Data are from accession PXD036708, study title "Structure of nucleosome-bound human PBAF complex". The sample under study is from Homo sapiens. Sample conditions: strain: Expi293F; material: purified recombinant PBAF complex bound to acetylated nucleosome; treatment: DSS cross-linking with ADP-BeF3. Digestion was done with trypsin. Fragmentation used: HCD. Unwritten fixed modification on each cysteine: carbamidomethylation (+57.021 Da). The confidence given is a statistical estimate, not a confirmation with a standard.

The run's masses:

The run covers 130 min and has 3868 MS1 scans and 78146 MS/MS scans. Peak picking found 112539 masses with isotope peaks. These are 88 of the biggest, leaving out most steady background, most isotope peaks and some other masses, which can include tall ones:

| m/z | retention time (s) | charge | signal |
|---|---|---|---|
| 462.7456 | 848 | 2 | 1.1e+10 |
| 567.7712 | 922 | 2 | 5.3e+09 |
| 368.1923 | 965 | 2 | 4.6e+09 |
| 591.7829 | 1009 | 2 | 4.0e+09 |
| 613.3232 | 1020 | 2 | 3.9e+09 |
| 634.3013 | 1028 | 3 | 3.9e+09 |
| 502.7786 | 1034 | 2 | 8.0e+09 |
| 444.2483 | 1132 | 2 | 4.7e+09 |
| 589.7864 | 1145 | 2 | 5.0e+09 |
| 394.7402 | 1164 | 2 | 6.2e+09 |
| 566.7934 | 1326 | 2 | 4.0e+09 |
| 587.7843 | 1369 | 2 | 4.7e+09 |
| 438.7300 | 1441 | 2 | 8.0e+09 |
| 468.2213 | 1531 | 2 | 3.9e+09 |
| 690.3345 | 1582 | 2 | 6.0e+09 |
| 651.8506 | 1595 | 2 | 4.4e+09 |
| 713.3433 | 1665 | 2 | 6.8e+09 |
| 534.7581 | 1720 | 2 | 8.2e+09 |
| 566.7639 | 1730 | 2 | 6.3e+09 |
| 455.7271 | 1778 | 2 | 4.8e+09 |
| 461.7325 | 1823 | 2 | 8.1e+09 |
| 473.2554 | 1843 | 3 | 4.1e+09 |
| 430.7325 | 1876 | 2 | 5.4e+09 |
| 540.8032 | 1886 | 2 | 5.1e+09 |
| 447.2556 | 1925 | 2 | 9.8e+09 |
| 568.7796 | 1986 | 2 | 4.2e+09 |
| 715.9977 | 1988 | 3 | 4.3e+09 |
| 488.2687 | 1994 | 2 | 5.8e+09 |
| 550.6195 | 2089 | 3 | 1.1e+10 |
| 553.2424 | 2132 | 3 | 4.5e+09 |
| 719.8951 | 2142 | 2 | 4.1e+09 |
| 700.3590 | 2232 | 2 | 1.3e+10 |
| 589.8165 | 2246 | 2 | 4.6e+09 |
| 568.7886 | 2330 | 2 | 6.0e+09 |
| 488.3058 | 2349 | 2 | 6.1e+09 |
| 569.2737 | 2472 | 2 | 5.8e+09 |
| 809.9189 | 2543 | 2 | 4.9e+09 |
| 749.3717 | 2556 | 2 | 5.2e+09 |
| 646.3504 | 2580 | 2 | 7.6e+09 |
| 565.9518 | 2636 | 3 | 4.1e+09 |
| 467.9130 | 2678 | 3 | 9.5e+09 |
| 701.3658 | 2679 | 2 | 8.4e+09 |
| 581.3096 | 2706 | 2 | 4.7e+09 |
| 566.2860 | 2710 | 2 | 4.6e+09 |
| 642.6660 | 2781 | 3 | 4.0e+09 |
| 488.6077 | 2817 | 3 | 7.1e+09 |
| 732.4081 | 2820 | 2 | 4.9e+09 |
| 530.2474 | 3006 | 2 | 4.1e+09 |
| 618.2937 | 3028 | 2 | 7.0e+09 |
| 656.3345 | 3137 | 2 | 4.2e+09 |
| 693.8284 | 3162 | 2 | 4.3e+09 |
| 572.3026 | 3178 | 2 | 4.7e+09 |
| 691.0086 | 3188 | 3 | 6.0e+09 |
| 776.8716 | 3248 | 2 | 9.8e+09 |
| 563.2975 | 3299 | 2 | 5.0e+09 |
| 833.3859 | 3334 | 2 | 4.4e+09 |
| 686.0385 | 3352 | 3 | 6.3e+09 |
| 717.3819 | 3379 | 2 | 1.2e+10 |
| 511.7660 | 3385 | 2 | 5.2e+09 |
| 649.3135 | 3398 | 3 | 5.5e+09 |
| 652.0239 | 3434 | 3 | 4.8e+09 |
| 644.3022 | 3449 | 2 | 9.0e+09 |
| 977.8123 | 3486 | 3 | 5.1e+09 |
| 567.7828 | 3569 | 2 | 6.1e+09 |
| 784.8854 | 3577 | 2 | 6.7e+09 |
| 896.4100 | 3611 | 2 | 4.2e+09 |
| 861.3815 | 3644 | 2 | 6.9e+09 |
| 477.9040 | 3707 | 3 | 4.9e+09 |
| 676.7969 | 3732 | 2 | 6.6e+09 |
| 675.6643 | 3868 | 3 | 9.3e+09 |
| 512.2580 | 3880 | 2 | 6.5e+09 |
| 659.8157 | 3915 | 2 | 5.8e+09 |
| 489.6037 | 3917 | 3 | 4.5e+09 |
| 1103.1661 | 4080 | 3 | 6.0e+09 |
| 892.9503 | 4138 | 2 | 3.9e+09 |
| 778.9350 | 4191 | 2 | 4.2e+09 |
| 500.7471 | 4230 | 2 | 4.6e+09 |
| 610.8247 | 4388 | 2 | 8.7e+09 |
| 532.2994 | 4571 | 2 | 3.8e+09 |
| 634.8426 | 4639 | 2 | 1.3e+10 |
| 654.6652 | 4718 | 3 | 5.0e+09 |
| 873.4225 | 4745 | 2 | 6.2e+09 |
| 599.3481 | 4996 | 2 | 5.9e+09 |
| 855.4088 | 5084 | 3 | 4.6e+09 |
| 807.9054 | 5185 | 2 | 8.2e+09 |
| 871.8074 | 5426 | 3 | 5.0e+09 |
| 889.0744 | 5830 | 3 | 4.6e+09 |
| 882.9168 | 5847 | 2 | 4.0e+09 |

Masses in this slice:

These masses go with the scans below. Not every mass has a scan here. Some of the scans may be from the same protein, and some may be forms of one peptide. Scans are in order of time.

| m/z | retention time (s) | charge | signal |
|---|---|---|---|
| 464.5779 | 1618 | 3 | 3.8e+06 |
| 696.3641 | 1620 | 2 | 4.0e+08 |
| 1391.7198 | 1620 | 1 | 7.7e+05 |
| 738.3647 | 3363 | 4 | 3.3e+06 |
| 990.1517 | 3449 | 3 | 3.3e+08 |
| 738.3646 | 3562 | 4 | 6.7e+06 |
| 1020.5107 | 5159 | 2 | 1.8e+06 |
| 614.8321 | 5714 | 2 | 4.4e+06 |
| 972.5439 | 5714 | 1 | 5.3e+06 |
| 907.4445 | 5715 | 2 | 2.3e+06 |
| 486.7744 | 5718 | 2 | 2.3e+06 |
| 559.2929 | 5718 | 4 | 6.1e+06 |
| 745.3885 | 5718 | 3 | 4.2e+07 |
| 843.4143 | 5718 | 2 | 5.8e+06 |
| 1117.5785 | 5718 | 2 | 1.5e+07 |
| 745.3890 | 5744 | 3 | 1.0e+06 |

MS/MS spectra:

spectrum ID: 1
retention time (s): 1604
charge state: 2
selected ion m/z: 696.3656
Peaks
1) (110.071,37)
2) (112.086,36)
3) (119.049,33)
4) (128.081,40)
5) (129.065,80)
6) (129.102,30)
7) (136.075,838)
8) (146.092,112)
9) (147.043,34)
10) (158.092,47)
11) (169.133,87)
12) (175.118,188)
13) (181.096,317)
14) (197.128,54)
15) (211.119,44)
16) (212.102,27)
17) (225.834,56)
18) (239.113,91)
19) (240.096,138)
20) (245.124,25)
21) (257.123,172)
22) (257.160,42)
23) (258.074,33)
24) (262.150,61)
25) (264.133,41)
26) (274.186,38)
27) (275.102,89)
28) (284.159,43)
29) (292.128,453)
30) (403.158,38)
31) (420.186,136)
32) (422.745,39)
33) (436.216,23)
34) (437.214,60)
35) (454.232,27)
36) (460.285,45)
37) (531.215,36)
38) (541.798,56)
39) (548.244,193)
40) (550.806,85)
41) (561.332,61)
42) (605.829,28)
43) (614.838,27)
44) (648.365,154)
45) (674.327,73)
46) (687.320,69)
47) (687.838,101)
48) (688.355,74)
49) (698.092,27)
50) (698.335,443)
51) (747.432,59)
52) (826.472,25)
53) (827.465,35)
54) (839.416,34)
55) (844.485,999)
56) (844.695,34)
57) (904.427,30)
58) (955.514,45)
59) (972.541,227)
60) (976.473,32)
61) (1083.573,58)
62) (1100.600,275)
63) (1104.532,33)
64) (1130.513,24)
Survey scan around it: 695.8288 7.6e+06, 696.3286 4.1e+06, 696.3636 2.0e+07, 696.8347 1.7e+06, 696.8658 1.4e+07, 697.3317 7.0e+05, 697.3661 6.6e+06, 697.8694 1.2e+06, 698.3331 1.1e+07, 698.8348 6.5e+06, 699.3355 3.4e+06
Marked peaks:
- 175.118: y1
- 274.186: y2
- 460.285: y4
- 561.332: y5
- 648.365: y6
- 747.432: y7
- 844.485: y8
- 422.745: y8(2+)
- 972.541: y9
- 1100.600: y10
- 550.806: y10(2+)
- 614.838: y11(2+)
- 292.128: b2
- 420.186: b3
- 548.244: b4
- 158.092: y1-17
- 257.160: y2-17
- 826.472: y8-18
- 827.465: y8-17
- 955.514: y9-17
- 1083.573: y10-17
- 541.798: y10-18(2+)
- 605.829: y11-18(2+)
- 275.102: b2-17
- 403.158: b3-17
- 531.215: b4-17
- 264.133: a2
- 169.133: internal-PV-28
- 197.128: internal-PV
- 257.123: internal-QQ
- 284.159: internal-PVS
- 112.086: imm. R-17
- 136.075: imm. Y
First choice: YQQQPVSTSVVR (confident)
Source protein: AT-rich interactive domain-containing protein 2 (ARID2, Q68CP9)

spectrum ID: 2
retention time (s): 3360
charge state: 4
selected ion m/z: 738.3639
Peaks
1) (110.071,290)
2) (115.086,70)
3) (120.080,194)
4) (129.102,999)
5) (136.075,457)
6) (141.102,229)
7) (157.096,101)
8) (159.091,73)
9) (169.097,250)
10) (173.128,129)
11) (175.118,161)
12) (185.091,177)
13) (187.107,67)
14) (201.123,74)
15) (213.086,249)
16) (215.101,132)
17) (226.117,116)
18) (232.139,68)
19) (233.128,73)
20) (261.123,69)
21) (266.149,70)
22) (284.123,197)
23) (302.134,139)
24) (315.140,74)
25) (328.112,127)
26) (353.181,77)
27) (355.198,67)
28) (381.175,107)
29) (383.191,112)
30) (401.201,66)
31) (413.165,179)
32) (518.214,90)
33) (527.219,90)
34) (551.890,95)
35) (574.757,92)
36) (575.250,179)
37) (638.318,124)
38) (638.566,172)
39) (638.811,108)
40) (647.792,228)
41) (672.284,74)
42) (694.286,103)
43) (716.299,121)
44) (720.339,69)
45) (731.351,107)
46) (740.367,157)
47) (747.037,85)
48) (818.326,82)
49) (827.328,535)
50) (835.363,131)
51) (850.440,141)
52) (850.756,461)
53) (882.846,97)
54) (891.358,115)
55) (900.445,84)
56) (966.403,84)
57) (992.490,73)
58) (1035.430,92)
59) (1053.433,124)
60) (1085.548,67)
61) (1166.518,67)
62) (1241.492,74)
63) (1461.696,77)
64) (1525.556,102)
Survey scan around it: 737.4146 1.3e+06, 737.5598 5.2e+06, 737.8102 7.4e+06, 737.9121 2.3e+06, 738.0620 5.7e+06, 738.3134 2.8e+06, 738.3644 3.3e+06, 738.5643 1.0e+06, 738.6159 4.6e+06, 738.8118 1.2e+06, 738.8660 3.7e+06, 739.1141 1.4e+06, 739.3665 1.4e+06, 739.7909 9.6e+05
Marked peaks:
- 175.118: y1
- 1461.696: y13
- 731.351: y13(2+)
- 900.445: y17(2+)
- 992.490: y19(2+)
- 747.037: y22(3+)
- 850.756: y25(3+)
- 215.101: b2
- 302.134: b3
- 401.201: b4
- 284.123: b3-18
- 383.191: b4-18
- 187.107: a2
- 226.117: internal-PAG
- 266.149: internal-PAP
- 353.181: internal-SPAP
- 355.198: internal-VSPA
- 110.071: imm. H
- 120.080: imm. F
First choice: VDSVPDVSPAPSPAGIPHGSQTIGN(-nh3)HFQR (unlikely); or VDSVPDVSPAPSPAGIPHGSQ(-nh3)TIGNHFQR (unlikely); or VDSVPDVSPAPSPAGIPHGSQTIGNHFQ(-nh3)R (unlikely)
Source protein: AT-rich interactive domain-containing protein 2 (ARID2, Q68CP9), if the peptide is right

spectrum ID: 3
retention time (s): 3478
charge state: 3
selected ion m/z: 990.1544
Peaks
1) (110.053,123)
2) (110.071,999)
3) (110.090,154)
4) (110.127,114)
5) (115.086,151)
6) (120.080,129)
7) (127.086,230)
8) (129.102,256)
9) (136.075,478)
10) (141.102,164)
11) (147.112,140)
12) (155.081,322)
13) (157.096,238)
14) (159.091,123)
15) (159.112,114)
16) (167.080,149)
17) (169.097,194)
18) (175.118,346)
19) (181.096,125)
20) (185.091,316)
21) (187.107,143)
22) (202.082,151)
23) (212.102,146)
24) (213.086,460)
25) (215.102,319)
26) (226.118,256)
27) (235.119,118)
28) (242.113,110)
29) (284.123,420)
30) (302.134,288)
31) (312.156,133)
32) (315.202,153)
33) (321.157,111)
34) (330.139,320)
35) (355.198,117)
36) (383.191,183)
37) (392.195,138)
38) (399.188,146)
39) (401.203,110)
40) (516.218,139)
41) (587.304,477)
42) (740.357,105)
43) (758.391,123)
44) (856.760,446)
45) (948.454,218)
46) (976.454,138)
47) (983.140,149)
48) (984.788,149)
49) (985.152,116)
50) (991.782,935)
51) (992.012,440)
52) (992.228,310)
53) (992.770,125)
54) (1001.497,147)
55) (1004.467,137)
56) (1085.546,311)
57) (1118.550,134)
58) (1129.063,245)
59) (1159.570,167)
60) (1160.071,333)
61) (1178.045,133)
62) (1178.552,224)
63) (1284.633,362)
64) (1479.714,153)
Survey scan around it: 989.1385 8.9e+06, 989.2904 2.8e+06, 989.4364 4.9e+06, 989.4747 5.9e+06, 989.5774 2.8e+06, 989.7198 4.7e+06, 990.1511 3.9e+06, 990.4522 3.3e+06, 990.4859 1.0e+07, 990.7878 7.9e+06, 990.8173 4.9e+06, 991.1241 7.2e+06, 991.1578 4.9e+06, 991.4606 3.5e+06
Marked peaks:
- 175.118: y1
- 587.304: y4
- 1479.714: y13
- 740.357: y13(2+)
- 1001.497: y19(2+)
- 1085.546: y21(2+)
- 1129.063: y22(2+)
- 1284.633: y25(2+)
- 215.102: b2
- 302.134: b3
- 401.203: b4
- 284.123: b3-18
- 383.191: b4-18
- 187.107: a2
- 226.118: internal-PAG
- 312.156: internal-VPD
- 355.198: internal-VSPA
- 399.188: internal-DSVP
- 110.071: imm. H
- 120.080: imm. F
First choice: VDSVPDVSPAPSPAGIPHGSQTIGN(deam)HFQR (likely)
Source protein: AT-rich interactive domain-containing protein 2 (ARID2, Q68CP9), if the peptide is right

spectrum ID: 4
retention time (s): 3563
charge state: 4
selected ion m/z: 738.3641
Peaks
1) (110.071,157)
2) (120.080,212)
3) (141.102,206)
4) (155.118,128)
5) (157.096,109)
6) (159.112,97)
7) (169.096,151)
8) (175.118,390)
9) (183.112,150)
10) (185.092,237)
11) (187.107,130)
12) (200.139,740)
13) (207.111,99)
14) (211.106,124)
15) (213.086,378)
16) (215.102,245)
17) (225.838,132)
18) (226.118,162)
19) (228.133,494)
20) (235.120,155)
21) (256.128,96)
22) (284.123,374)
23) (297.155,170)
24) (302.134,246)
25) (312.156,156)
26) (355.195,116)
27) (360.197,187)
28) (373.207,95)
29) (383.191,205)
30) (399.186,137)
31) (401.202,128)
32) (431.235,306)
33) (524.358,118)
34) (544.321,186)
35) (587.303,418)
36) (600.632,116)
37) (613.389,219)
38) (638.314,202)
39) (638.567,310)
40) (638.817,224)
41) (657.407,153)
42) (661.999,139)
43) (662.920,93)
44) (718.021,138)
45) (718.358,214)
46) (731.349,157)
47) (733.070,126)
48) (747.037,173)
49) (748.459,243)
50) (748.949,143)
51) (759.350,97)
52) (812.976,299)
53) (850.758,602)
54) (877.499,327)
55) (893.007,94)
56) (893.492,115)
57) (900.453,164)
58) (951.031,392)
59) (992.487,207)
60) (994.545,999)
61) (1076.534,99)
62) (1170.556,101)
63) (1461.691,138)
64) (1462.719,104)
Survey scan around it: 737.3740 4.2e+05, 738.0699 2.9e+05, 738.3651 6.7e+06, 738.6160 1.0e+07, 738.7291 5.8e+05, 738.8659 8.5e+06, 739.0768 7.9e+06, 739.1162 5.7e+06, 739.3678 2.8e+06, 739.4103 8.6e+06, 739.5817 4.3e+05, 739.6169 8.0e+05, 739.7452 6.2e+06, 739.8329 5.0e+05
Marked peaks:
- 175.118: y1
- 587.303: y4
- 1170.556: y10
- 1461.691: y13
- 731.349: y13(2+)
- 900.453: y17(2+)
- 600.632: y17(3+)
- 992.487: y19(2+)
- 661.999: y19(3+)
- 1076.534: y21(2+)
- 718.021: y21(3+)
- 747.037: y22(3+)
- 850.758: y25(3+)
- 215.102: b2
- 302.134: b3
- 401.202: b4
- 284.123: b3-18
- 383.191: b4-18
- 187.107: a2
- 373.207: a4
- 226.118: internal-PAG
- 256.128: internal-SPA
- 312.156: internal-VPD
- 355.195: internal-VSPA
- 399.186: internal-DSVP
- 110.071: imm. H
- 120.080: imm. F
- 718.358: y21(3+) isotope
First choice: VDSVPDVSPAPSPAGIPHGSQTIGN(-nh3)HFQR (unlikely); or VDSVPDVSPAPSPAGIPHGSQ(-nh3)TIGNHFQR (unlikely)
Source protein: AT-rich interactive domain-containing protein 2 (ARID2, Q68CP9), if the peptide is right

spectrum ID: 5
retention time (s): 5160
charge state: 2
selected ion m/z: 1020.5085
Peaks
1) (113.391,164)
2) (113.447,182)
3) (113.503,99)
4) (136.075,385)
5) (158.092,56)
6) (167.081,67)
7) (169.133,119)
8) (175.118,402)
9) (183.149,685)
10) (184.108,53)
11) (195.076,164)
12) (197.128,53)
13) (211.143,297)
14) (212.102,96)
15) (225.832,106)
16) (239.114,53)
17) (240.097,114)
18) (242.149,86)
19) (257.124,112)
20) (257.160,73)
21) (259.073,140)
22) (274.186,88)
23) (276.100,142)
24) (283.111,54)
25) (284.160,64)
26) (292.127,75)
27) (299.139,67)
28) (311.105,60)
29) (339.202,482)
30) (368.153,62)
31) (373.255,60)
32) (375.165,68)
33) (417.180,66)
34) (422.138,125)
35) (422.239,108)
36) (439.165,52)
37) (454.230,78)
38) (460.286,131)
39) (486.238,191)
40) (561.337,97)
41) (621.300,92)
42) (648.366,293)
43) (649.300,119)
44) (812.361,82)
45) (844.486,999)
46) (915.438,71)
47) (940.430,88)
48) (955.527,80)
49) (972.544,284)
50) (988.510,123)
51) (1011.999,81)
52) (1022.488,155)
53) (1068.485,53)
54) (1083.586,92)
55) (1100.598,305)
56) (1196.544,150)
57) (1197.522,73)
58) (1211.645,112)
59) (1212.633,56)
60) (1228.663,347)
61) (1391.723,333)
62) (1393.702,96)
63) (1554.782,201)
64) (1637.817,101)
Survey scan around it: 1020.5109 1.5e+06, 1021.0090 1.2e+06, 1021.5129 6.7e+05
Compared with scan 1, the neutral mass is about 648.29 Da heavier. Recurring here: that scan's y1, y2, y4, y5, y6, y8, y9 and y10. Moved by the same mass: scan 1's b3 to 1068.485 (b8 here), b4 to 1196.544 (b9 here).
Marked peaks:
- 175.118: y1
- 274.186: y2
- 373.255: y3
- 460.286: y4
- 561.337: y5
- 648.366: y6
- 844.486: y8
- 972.544: y9
- 1100.598: y10
- 1228.663: y11
- 1391.723: y12
- 1554.782: y13
- 915.438: y15(2+)
- 211.143: b2
- 339.202: b3
- 486.238: b4
- 649.300: b5
- 812.361: b6
- 1068.485: b8
- 1196.544: b9
- 158.092: y1-17
- 257.160: y2-17
- 955.527: y9-17
- 1083.586: y10-17
- 1211.645: y11-17
- 1637.817: y14-64
- 422.239: b4-64
- 183.149: a2
- 621.300: a5
- 988.510: precursor-64(2+)
- 1011.999: precursor-17(2+)
- 169.133: internal-PV-28
- 197.128: internal-PV
- 242.149: internal-IQ
- 257.124: internal-QQ
- 276.100: internal-QM(ox)
- 283.111: internal-M(ox)Y-28
- 284.160: internal-PVS
- 292.127: internal-YQ
- 311.105: internal-M(ox)Y
- 439.165: internal-QM(ox)Y
- 136.075: imm. Y
First choice: PIQM(ox)YYQQQPVSTSVVR (confident)
Source protein: AT-rich interactive domain-containing protein 2 (ARID2, Q68CP9)

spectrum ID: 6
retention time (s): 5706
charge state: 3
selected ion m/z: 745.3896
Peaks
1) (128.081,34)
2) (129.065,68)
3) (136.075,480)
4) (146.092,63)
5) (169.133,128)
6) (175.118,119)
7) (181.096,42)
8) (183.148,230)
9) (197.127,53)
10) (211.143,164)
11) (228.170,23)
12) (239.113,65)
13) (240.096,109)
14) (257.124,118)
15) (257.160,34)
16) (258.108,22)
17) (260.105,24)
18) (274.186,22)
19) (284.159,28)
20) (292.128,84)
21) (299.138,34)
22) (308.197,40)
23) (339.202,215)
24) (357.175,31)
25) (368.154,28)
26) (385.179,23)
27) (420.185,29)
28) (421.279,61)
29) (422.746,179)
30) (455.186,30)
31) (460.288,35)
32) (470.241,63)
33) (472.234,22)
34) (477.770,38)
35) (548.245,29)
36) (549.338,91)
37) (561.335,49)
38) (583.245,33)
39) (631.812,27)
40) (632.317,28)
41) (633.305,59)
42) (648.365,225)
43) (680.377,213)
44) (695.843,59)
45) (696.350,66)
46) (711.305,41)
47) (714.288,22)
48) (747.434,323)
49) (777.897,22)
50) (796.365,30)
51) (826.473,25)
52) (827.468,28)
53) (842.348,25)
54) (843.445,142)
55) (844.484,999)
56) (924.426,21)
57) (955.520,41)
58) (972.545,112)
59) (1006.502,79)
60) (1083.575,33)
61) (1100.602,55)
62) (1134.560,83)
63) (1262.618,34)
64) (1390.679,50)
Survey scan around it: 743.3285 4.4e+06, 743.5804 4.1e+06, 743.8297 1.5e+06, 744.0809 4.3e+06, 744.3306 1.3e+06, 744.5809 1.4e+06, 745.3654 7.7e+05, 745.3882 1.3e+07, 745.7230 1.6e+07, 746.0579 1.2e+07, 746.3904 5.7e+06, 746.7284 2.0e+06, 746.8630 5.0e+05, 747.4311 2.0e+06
Relative to scan 1, this peptide measures about 842.43 Da heavier. Shared peaks include scan 1's y4, y5, y6, y7, y8, y8(2+), y9 and y10. Shifted by that mass: scan 1's b2 to 1134.560 (b9 here), b3 to 1262.618 (b10 here), b4 to 1390.679 (b11 here).
Marked peaks:
- 175.118: y1
- 274.186: y2
- 460.288: y4
- 561.335: y5
- 648.365: y6
- 747.434: y7
- 844.484: y8
- 422.746: y8(2+)
- 972.545: y9
- 1100.602: y10
- 777.897: y13(2+)
- 211.143: b2
- 308.197: b3
- 421.279: b4
- 549.338: b5
- 680.377: b6
- 843.445: b7
- 1006.502: b8
- 1134.560: b9
- 1262.618: b10
- 1390.679: b11
- 257.160: y2-17
- 826.473: y8-18
- 955.520: y9-17
- 477.770: y9-18(2+)
- 1083.575: y10-17
- 183.148: a2
- 169.133: internal-PV-28
- 197.127: internal-PV
- 257.124: internal-QQ
- 260.105: internal-QM
- 284.159: internal-PVS
- 292.128: internal-YQ
- 339.202: internal-PIQ
- 385.179: internal-QQQ
- 420.185: internal-YQQ
- 470.241: internal-PIQM
- 548.245: internal-YQQQ
- 583.245: internal-YYQQ
- 633.305: internal-PIQMY
- 796.365: internal-PIQMYY
- 136.075: imm. Y
First choice: PLPIQMYYQQQPVSTSVVR (confident)
Source protein: AT-rich interactive domain-containing protein 2 (ARID2, Q68CP9)

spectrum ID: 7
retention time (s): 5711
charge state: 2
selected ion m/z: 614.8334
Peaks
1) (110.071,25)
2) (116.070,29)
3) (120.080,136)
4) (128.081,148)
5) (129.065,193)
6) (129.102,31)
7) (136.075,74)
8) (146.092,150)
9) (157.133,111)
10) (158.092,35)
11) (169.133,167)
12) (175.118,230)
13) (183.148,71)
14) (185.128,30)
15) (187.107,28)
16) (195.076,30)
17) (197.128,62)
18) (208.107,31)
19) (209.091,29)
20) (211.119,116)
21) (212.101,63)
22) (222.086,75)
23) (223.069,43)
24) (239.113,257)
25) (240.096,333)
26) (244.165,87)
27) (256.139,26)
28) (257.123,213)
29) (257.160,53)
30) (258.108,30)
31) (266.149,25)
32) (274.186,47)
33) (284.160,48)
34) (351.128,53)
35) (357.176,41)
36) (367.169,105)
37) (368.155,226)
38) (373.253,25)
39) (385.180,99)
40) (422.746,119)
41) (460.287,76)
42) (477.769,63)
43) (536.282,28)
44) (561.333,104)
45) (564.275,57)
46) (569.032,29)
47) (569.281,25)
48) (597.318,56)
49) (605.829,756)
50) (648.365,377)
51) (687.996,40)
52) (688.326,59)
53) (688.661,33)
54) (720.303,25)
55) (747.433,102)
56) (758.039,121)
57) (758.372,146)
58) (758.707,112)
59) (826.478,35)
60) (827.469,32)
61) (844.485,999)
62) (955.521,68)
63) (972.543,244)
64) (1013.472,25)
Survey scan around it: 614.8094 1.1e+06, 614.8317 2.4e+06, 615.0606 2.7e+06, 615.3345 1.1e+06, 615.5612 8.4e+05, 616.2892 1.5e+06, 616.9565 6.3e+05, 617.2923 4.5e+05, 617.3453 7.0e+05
Relative to scan 1, the neutral mass is about 163.06 Da lighter. Shared peaks include that scan's y2, y4, y5, y6, y7, y8, y8(2+) and y9. Moved by the same mass: that scan's b3 to 257.123 (b2 here), b4 to 385.180 (b3 here).
Marked peaks:
- 175.118: y1
- 274.186: y2
- 373.253: y3
- 460.287: y4
- 561.333: y5
- 648.365: y6
- 747.433: y7
- 844.485: y8
- 422.746: y8(2+)
- 972.543: y9
- 257.123: b2
- 385.180: b3
- 158.092: y1-17
- 257.160: y2-17
- 826.478: y8-18
- 955.521: y9-17
- 477.769: y9-18(2+)
- 239.113: b2-18
- 240.096: b2-17
- 367.169: b3-18
- 368.155: b3-17
- 564.275: b5-17
- 605.829: precursor-18(2+)
- 169.133: internal-PV-28
- 187.107: internal-VS
- 197.128: internal-PV
- 266.149: internal-PVS-18
- 284.160: internal-PVS
First choice: QQQPVSTSVVR (confident)
Source protein: AT-rich interactive domain-containing protein 2 (ARID2, Q68CP9)

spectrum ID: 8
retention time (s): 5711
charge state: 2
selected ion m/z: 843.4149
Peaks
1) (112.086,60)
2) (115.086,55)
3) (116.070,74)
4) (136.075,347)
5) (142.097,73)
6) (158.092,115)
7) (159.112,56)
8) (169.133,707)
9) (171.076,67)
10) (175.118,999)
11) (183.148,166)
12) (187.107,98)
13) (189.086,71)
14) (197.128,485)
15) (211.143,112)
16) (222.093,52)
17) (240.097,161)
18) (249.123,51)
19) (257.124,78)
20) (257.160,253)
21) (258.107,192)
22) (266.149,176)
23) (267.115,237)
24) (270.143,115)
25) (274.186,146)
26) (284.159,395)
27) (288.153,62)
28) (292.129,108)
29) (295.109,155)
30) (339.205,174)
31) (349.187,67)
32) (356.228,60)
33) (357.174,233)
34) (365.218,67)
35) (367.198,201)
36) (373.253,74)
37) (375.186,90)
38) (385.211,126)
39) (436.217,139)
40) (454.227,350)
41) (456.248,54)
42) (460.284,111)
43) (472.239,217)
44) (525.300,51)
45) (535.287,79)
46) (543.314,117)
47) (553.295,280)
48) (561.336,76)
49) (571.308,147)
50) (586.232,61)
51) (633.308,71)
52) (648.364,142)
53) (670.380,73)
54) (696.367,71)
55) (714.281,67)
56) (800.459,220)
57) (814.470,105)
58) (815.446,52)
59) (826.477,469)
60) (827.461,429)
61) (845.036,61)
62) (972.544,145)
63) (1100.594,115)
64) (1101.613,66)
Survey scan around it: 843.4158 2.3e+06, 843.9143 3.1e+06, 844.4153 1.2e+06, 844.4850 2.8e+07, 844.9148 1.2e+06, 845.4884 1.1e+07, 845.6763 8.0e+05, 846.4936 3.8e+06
Relative to scan 1, this peptide measures about 294.10 Da heavier. Recurring here: that scan's y1, y2, y4, y5, y6, y9 and y10. Shifted by that mass: scan 1's b2 to 586.232 (b4 here), b3 to 714.281 (b5 here).
Marked peaks:
- 175.118: y1
- 274.186: y2
- 373.253: y3
- 460.284: y4
- 561.336: y5
- 648.364: y6
- 972.544: y9
- 1100.594: y10
- 696.367: y12(2+)
- 295.109: b2
- 586.232: b4
- 714.281: b5
- 158.092: y1-17
- 257.160: y2-17
- 356.228: y3-17
- 365.218: y7-18(2+)
- 826.477: y8-18
- 827.461: y8-17
- 267.115: a2
- 266.149: internal-PVS-18
- 270.143: internal-VST-18
- 284.159: internal-PVS
- 288.153: internal-VST
- 375.186: internal-VSTS
- 472.239: internal-PVSTS
- 571.308: internal-PVSTSV
- 112.086: imm. R-17
- 136.075: imm. Y
First choice: MYYQQQPVSTSVVR (confident)
Source protein: AT-rich interactive domain-containing protein 2 (ARID2, Q68CP9)

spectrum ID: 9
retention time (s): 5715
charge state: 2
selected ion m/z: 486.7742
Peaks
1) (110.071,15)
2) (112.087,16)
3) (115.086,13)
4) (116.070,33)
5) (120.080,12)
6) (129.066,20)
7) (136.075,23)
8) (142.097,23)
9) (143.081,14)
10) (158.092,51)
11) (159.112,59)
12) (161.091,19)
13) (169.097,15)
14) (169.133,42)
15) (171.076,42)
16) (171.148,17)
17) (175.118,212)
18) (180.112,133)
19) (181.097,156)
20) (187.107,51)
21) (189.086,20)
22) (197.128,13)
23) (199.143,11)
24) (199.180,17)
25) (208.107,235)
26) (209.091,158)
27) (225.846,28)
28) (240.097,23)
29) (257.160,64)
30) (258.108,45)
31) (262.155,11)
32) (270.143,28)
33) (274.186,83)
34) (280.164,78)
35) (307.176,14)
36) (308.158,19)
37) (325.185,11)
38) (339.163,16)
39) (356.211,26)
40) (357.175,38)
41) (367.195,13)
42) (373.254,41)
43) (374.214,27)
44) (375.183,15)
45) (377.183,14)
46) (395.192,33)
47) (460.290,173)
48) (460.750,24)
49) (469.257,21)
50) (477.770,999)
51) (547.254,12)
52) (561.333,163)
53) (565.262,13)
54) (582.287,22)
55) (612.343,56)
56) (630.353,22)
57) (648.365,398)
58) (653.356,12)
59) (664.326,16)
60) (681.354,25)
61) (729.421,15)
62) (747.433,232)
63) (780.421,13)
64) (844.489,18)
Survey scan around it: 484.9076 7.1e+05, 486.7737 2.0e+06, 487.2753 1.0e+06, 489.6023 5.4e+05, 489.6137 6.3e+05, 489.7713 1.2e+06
Compared with scan 7, this peptide measures about 256.12 Da lighter. Recurring here: that scan's y1, y2, y3, y4, y5, y6, y7 and y8.
Marked peaks:
- 175.118: y1
- 274.186: y2
- 373.254: y3
- 460.290: y4
- 561.333: y5
- 648.365: y6
- 747.433: y7
- 844.489: y8
- 325.185: b3
- 158.092: y1-17
- 257.160: y2-17
- 630.353: y6-18
- 729.421: y7-18
- 208.107: b2-18
- 209.091: b2-17
- 307.176: b3-18
- 308.158: b3-17
- 395.192: b4-17
- 582.287: b6-18
- 681.354: b7-18
- 780.421: b8-18
- 477.770: precursor-18(2+)
- 159.112: internal-VS-28
- 161.091: internal-ST-28
- 169.097: internal-VS-18
- 169.133: internal-PV-28
- 171.076: internal-ST-18
- 171.148: internal-VV-28
- 187.107: internal-VS
- 189.086: internal-ST
- 197.128: internal-PV
- 199.143: internal-VV
- 375.183: internal-VSTS
- 112.087: imm. R-17
First choice: QPVSTSVVR (confident)
Source protein: AT-rich interactive domain-containing protein 2 (ARID2, Q68CP9)

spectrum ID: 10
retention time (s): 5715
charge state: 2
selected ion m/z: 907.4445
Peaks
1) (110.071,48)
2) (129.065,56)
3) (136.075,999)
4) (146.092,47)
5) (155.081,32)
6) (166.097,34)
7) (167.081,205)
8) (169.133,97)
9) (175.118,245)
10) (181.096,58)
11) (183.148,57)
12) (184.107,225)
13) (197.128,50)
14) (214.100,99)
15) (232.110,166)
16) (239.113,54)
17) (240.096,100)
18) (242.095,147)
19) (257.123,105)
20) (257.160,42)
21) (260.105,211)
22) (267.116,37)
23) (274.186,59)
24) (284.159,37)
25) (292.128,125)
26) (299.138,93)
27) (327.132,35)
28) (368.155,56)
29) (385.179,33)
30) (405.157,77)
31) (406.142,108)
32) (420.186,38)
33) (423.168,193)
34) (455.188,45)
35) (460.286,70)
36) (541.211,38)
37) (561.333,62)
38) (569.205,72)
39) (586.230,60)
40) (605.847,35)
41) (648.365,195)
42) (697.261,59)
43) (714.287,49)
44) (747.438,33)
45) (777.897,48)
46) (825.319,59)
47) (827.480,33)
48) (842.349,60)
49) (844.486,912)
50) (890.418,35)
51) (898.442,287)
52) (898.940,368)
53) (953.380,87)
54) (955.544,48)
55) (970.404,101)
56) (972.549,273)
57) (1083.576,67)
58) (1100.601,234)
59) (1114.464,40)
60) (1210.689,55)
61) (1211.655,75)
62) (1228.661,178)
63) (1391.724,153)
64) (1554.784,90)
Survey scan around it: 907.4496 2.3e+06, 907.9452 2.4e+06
Compared with scan 8, the neutral mass is about 128.06 Da heavier. Shared peaks include scan 8's y1, y2, y4, y5, y6, y9 and y10. Shifted by that mass: that scan's b2 to 423.168 (b3 here), b4 to 714.287 (b5 here), b5 to 842.349 (b6 here).
Marked peaks:
- 175.118: y1
- 274.186: y2
- 460.286: y4
- 561.333: y5
- 648.365: y6
- 747.438: y7
- 844.486: y8
- 972.549: y9
- 1100.601: y10
- 1228.661: y11
- 1391.724: y12
- 1554.784: y13
- 777.897: y13(2+)
- 260.105: b2
- 423.168: b3
- 586.230: b4
- 714.287: b5
- 842.349: b6
- 970.404: b7
- 257.160: y2-17
- 1083.576: y10-17
- 242.095: b2-18
- 405.157: b3-18
- 406.142: b3-17
- 569.205: b4-17
- 697.261: b5-17
- 825.319: b6-17
- 953.380: b7-17
- 232.110: a2
- 898.442: precursor-18(2+)
- 898.940: precursor-17(2+)
- 169.133: internal-PV-28
- 197.128: internal-PV
- 257.123: internal-QQ
- 284.159: internal-PVS
- 292.128: internal-YQ
- 299.138: internal-YY-28
- 327.132: internal-YY
- 385.179: internal-QQQ
- 420.186: internal-YQQ
- 455.188: internal-YYQ
- 136.075: imm. Y
First choice: QMYYQQQPVSTSVVR (confident)
Source protein: AT-rich interactive domain-containing protein 2 (ARID2, Q68CP9)

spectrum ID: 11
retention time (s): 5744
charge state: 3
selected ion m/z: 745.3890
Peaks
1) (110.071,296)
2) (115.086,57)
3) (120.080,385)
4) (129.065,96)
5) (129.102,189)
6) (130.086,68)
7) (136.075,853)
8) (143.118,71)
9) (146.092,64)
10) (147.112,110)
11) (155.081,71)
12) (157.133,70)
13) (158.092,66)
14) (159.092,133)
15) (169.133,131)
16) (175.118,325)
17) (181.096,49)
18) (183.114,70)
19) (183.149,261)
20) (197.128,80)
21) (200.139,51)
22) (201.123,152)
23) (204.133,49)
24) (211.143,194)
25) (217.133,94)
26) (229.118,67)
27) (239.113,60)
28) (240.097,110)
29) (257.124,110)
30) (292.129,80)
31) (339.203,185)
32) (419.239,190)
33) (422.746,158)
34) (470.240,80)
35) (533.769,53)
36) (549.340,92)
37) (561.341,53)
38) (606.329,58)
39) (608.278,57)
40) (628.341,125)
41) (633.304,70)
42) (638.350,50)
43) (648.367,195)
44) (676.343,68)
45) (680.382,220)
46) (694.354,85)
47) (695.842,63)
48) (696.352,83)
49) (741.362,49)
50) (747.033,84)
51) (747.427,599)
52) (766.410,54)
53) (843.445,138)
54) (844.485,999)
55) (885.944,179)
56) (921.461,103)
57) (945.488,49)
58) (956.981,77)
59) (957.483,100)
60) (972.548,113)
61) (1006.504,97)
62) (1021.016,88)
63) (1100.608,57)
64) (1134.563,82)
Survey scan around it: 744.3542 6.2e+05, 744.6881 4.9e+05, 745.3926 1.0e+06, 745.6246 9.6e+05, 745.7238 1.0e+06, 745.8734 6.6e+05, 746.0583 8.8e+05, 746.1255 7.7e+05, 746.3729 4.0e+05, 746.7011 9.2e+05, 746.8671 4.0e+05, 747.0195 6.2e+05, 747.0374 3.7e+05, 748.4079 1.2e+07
Same precursor as scan 6. The peaks in common include that scan's y1, y5, y6, y7, y8, y8(2+), y9 and y10.
Marked peaks:
- 175.118: y1
- 561.341: y5
- 648.367: y6
- 747.427: y7
- 844.485: y8
- 422.746: y8(2+)
- 972.548: y9
- 1100.608: y10
- 211.143: b2
- 549.340: b5
- 680.382: b6
- 843.445: b7
- 1006.504: b8
- 1134.563: b9
- 158.092: y1-17
- 606.329: y11-17(2+)
- 183.149: a2
- 169.133: internal-PV-28
- 197.128: internal-PV
- 257.124: internal-QQ
- 292.129: internal-YQ
- 339.203: internal-PIQ
- 470.240: internal-PIQM
- 633.304: internal-PIQMY
- 136.075: imm. Y
First choice: PLPIQMYYQQQPVSTSVVR (confident)
Source protein: AT-rich interactive domain-containing protein 2 (ARID2, Q68CP9)

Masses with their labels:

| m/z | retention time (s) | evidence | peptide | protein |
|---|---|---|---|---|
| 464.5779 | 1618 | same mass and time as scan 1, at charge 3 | YQQQPVSTSVVR | ARID2 |
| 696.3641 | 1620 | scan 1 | YQQQPVSTSVVR | ARID2 |
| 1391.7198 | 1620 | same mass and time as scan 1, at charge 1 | YQQQPVSTSVVR | ARID2 |
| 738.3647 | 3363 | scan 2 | VDSVPDVSPAPSPAGIPHGSQTIGN(-nh3)HFQR (only a guess) | ARID2, if the peptide is right |
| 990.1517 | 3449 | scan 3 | VDSVPDVSPAPSPAGIPHGSQTIGN(deam)HFQR (uncertain) | ARID2, if the peptide is right |
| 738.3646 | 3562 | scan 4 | VDSVPDVSPAPSPAGIPHGSQTIGN(-nh3)HFQR (only a guess) | ARID2, if the peptide is right |
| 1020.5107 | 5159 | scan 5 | PIQM(ox)YYQQQPVSTSVVR | ARID2 |
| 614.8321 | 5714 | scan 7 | QQQPVSTSVVR | ARID2 |
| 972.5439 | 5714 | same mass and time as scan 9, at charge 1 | QPVSTSVVR | ARID2 |
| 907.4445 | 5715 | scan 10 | QMYYQQQPVSTSVVR | ARID2 |
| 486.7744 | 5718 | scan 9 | QPVSTSVVR | ARID2 |
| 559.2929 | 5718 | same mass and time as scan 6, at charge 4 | PLPIQMYYQQQPVSTSVVR | ARID2 |
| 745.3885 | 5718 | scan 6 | PLPIQMYYQQQPVSTSVVR | ARID2 |
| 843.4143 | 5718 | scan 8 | MYYQQQPVSTSVVR | ARID2 |
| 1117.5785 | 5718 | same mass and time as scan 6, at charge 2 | PLPIQMYYQQQPVSTSVVR | ARID2 |
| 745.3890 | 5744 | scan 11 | PLPIQMYYQQQPVSTSVVR | ARID2 |

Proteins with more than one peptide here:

- Scans 1, 5, 6, 7, 8, 9, 10 and 11: 7 peptides of AT-rich interactive domain-containing protein 2 (ARID2, Q68CP9). These scans cover residues 605-623 of its 1835 residues. Scans 2, 3 and 4 may belong here too.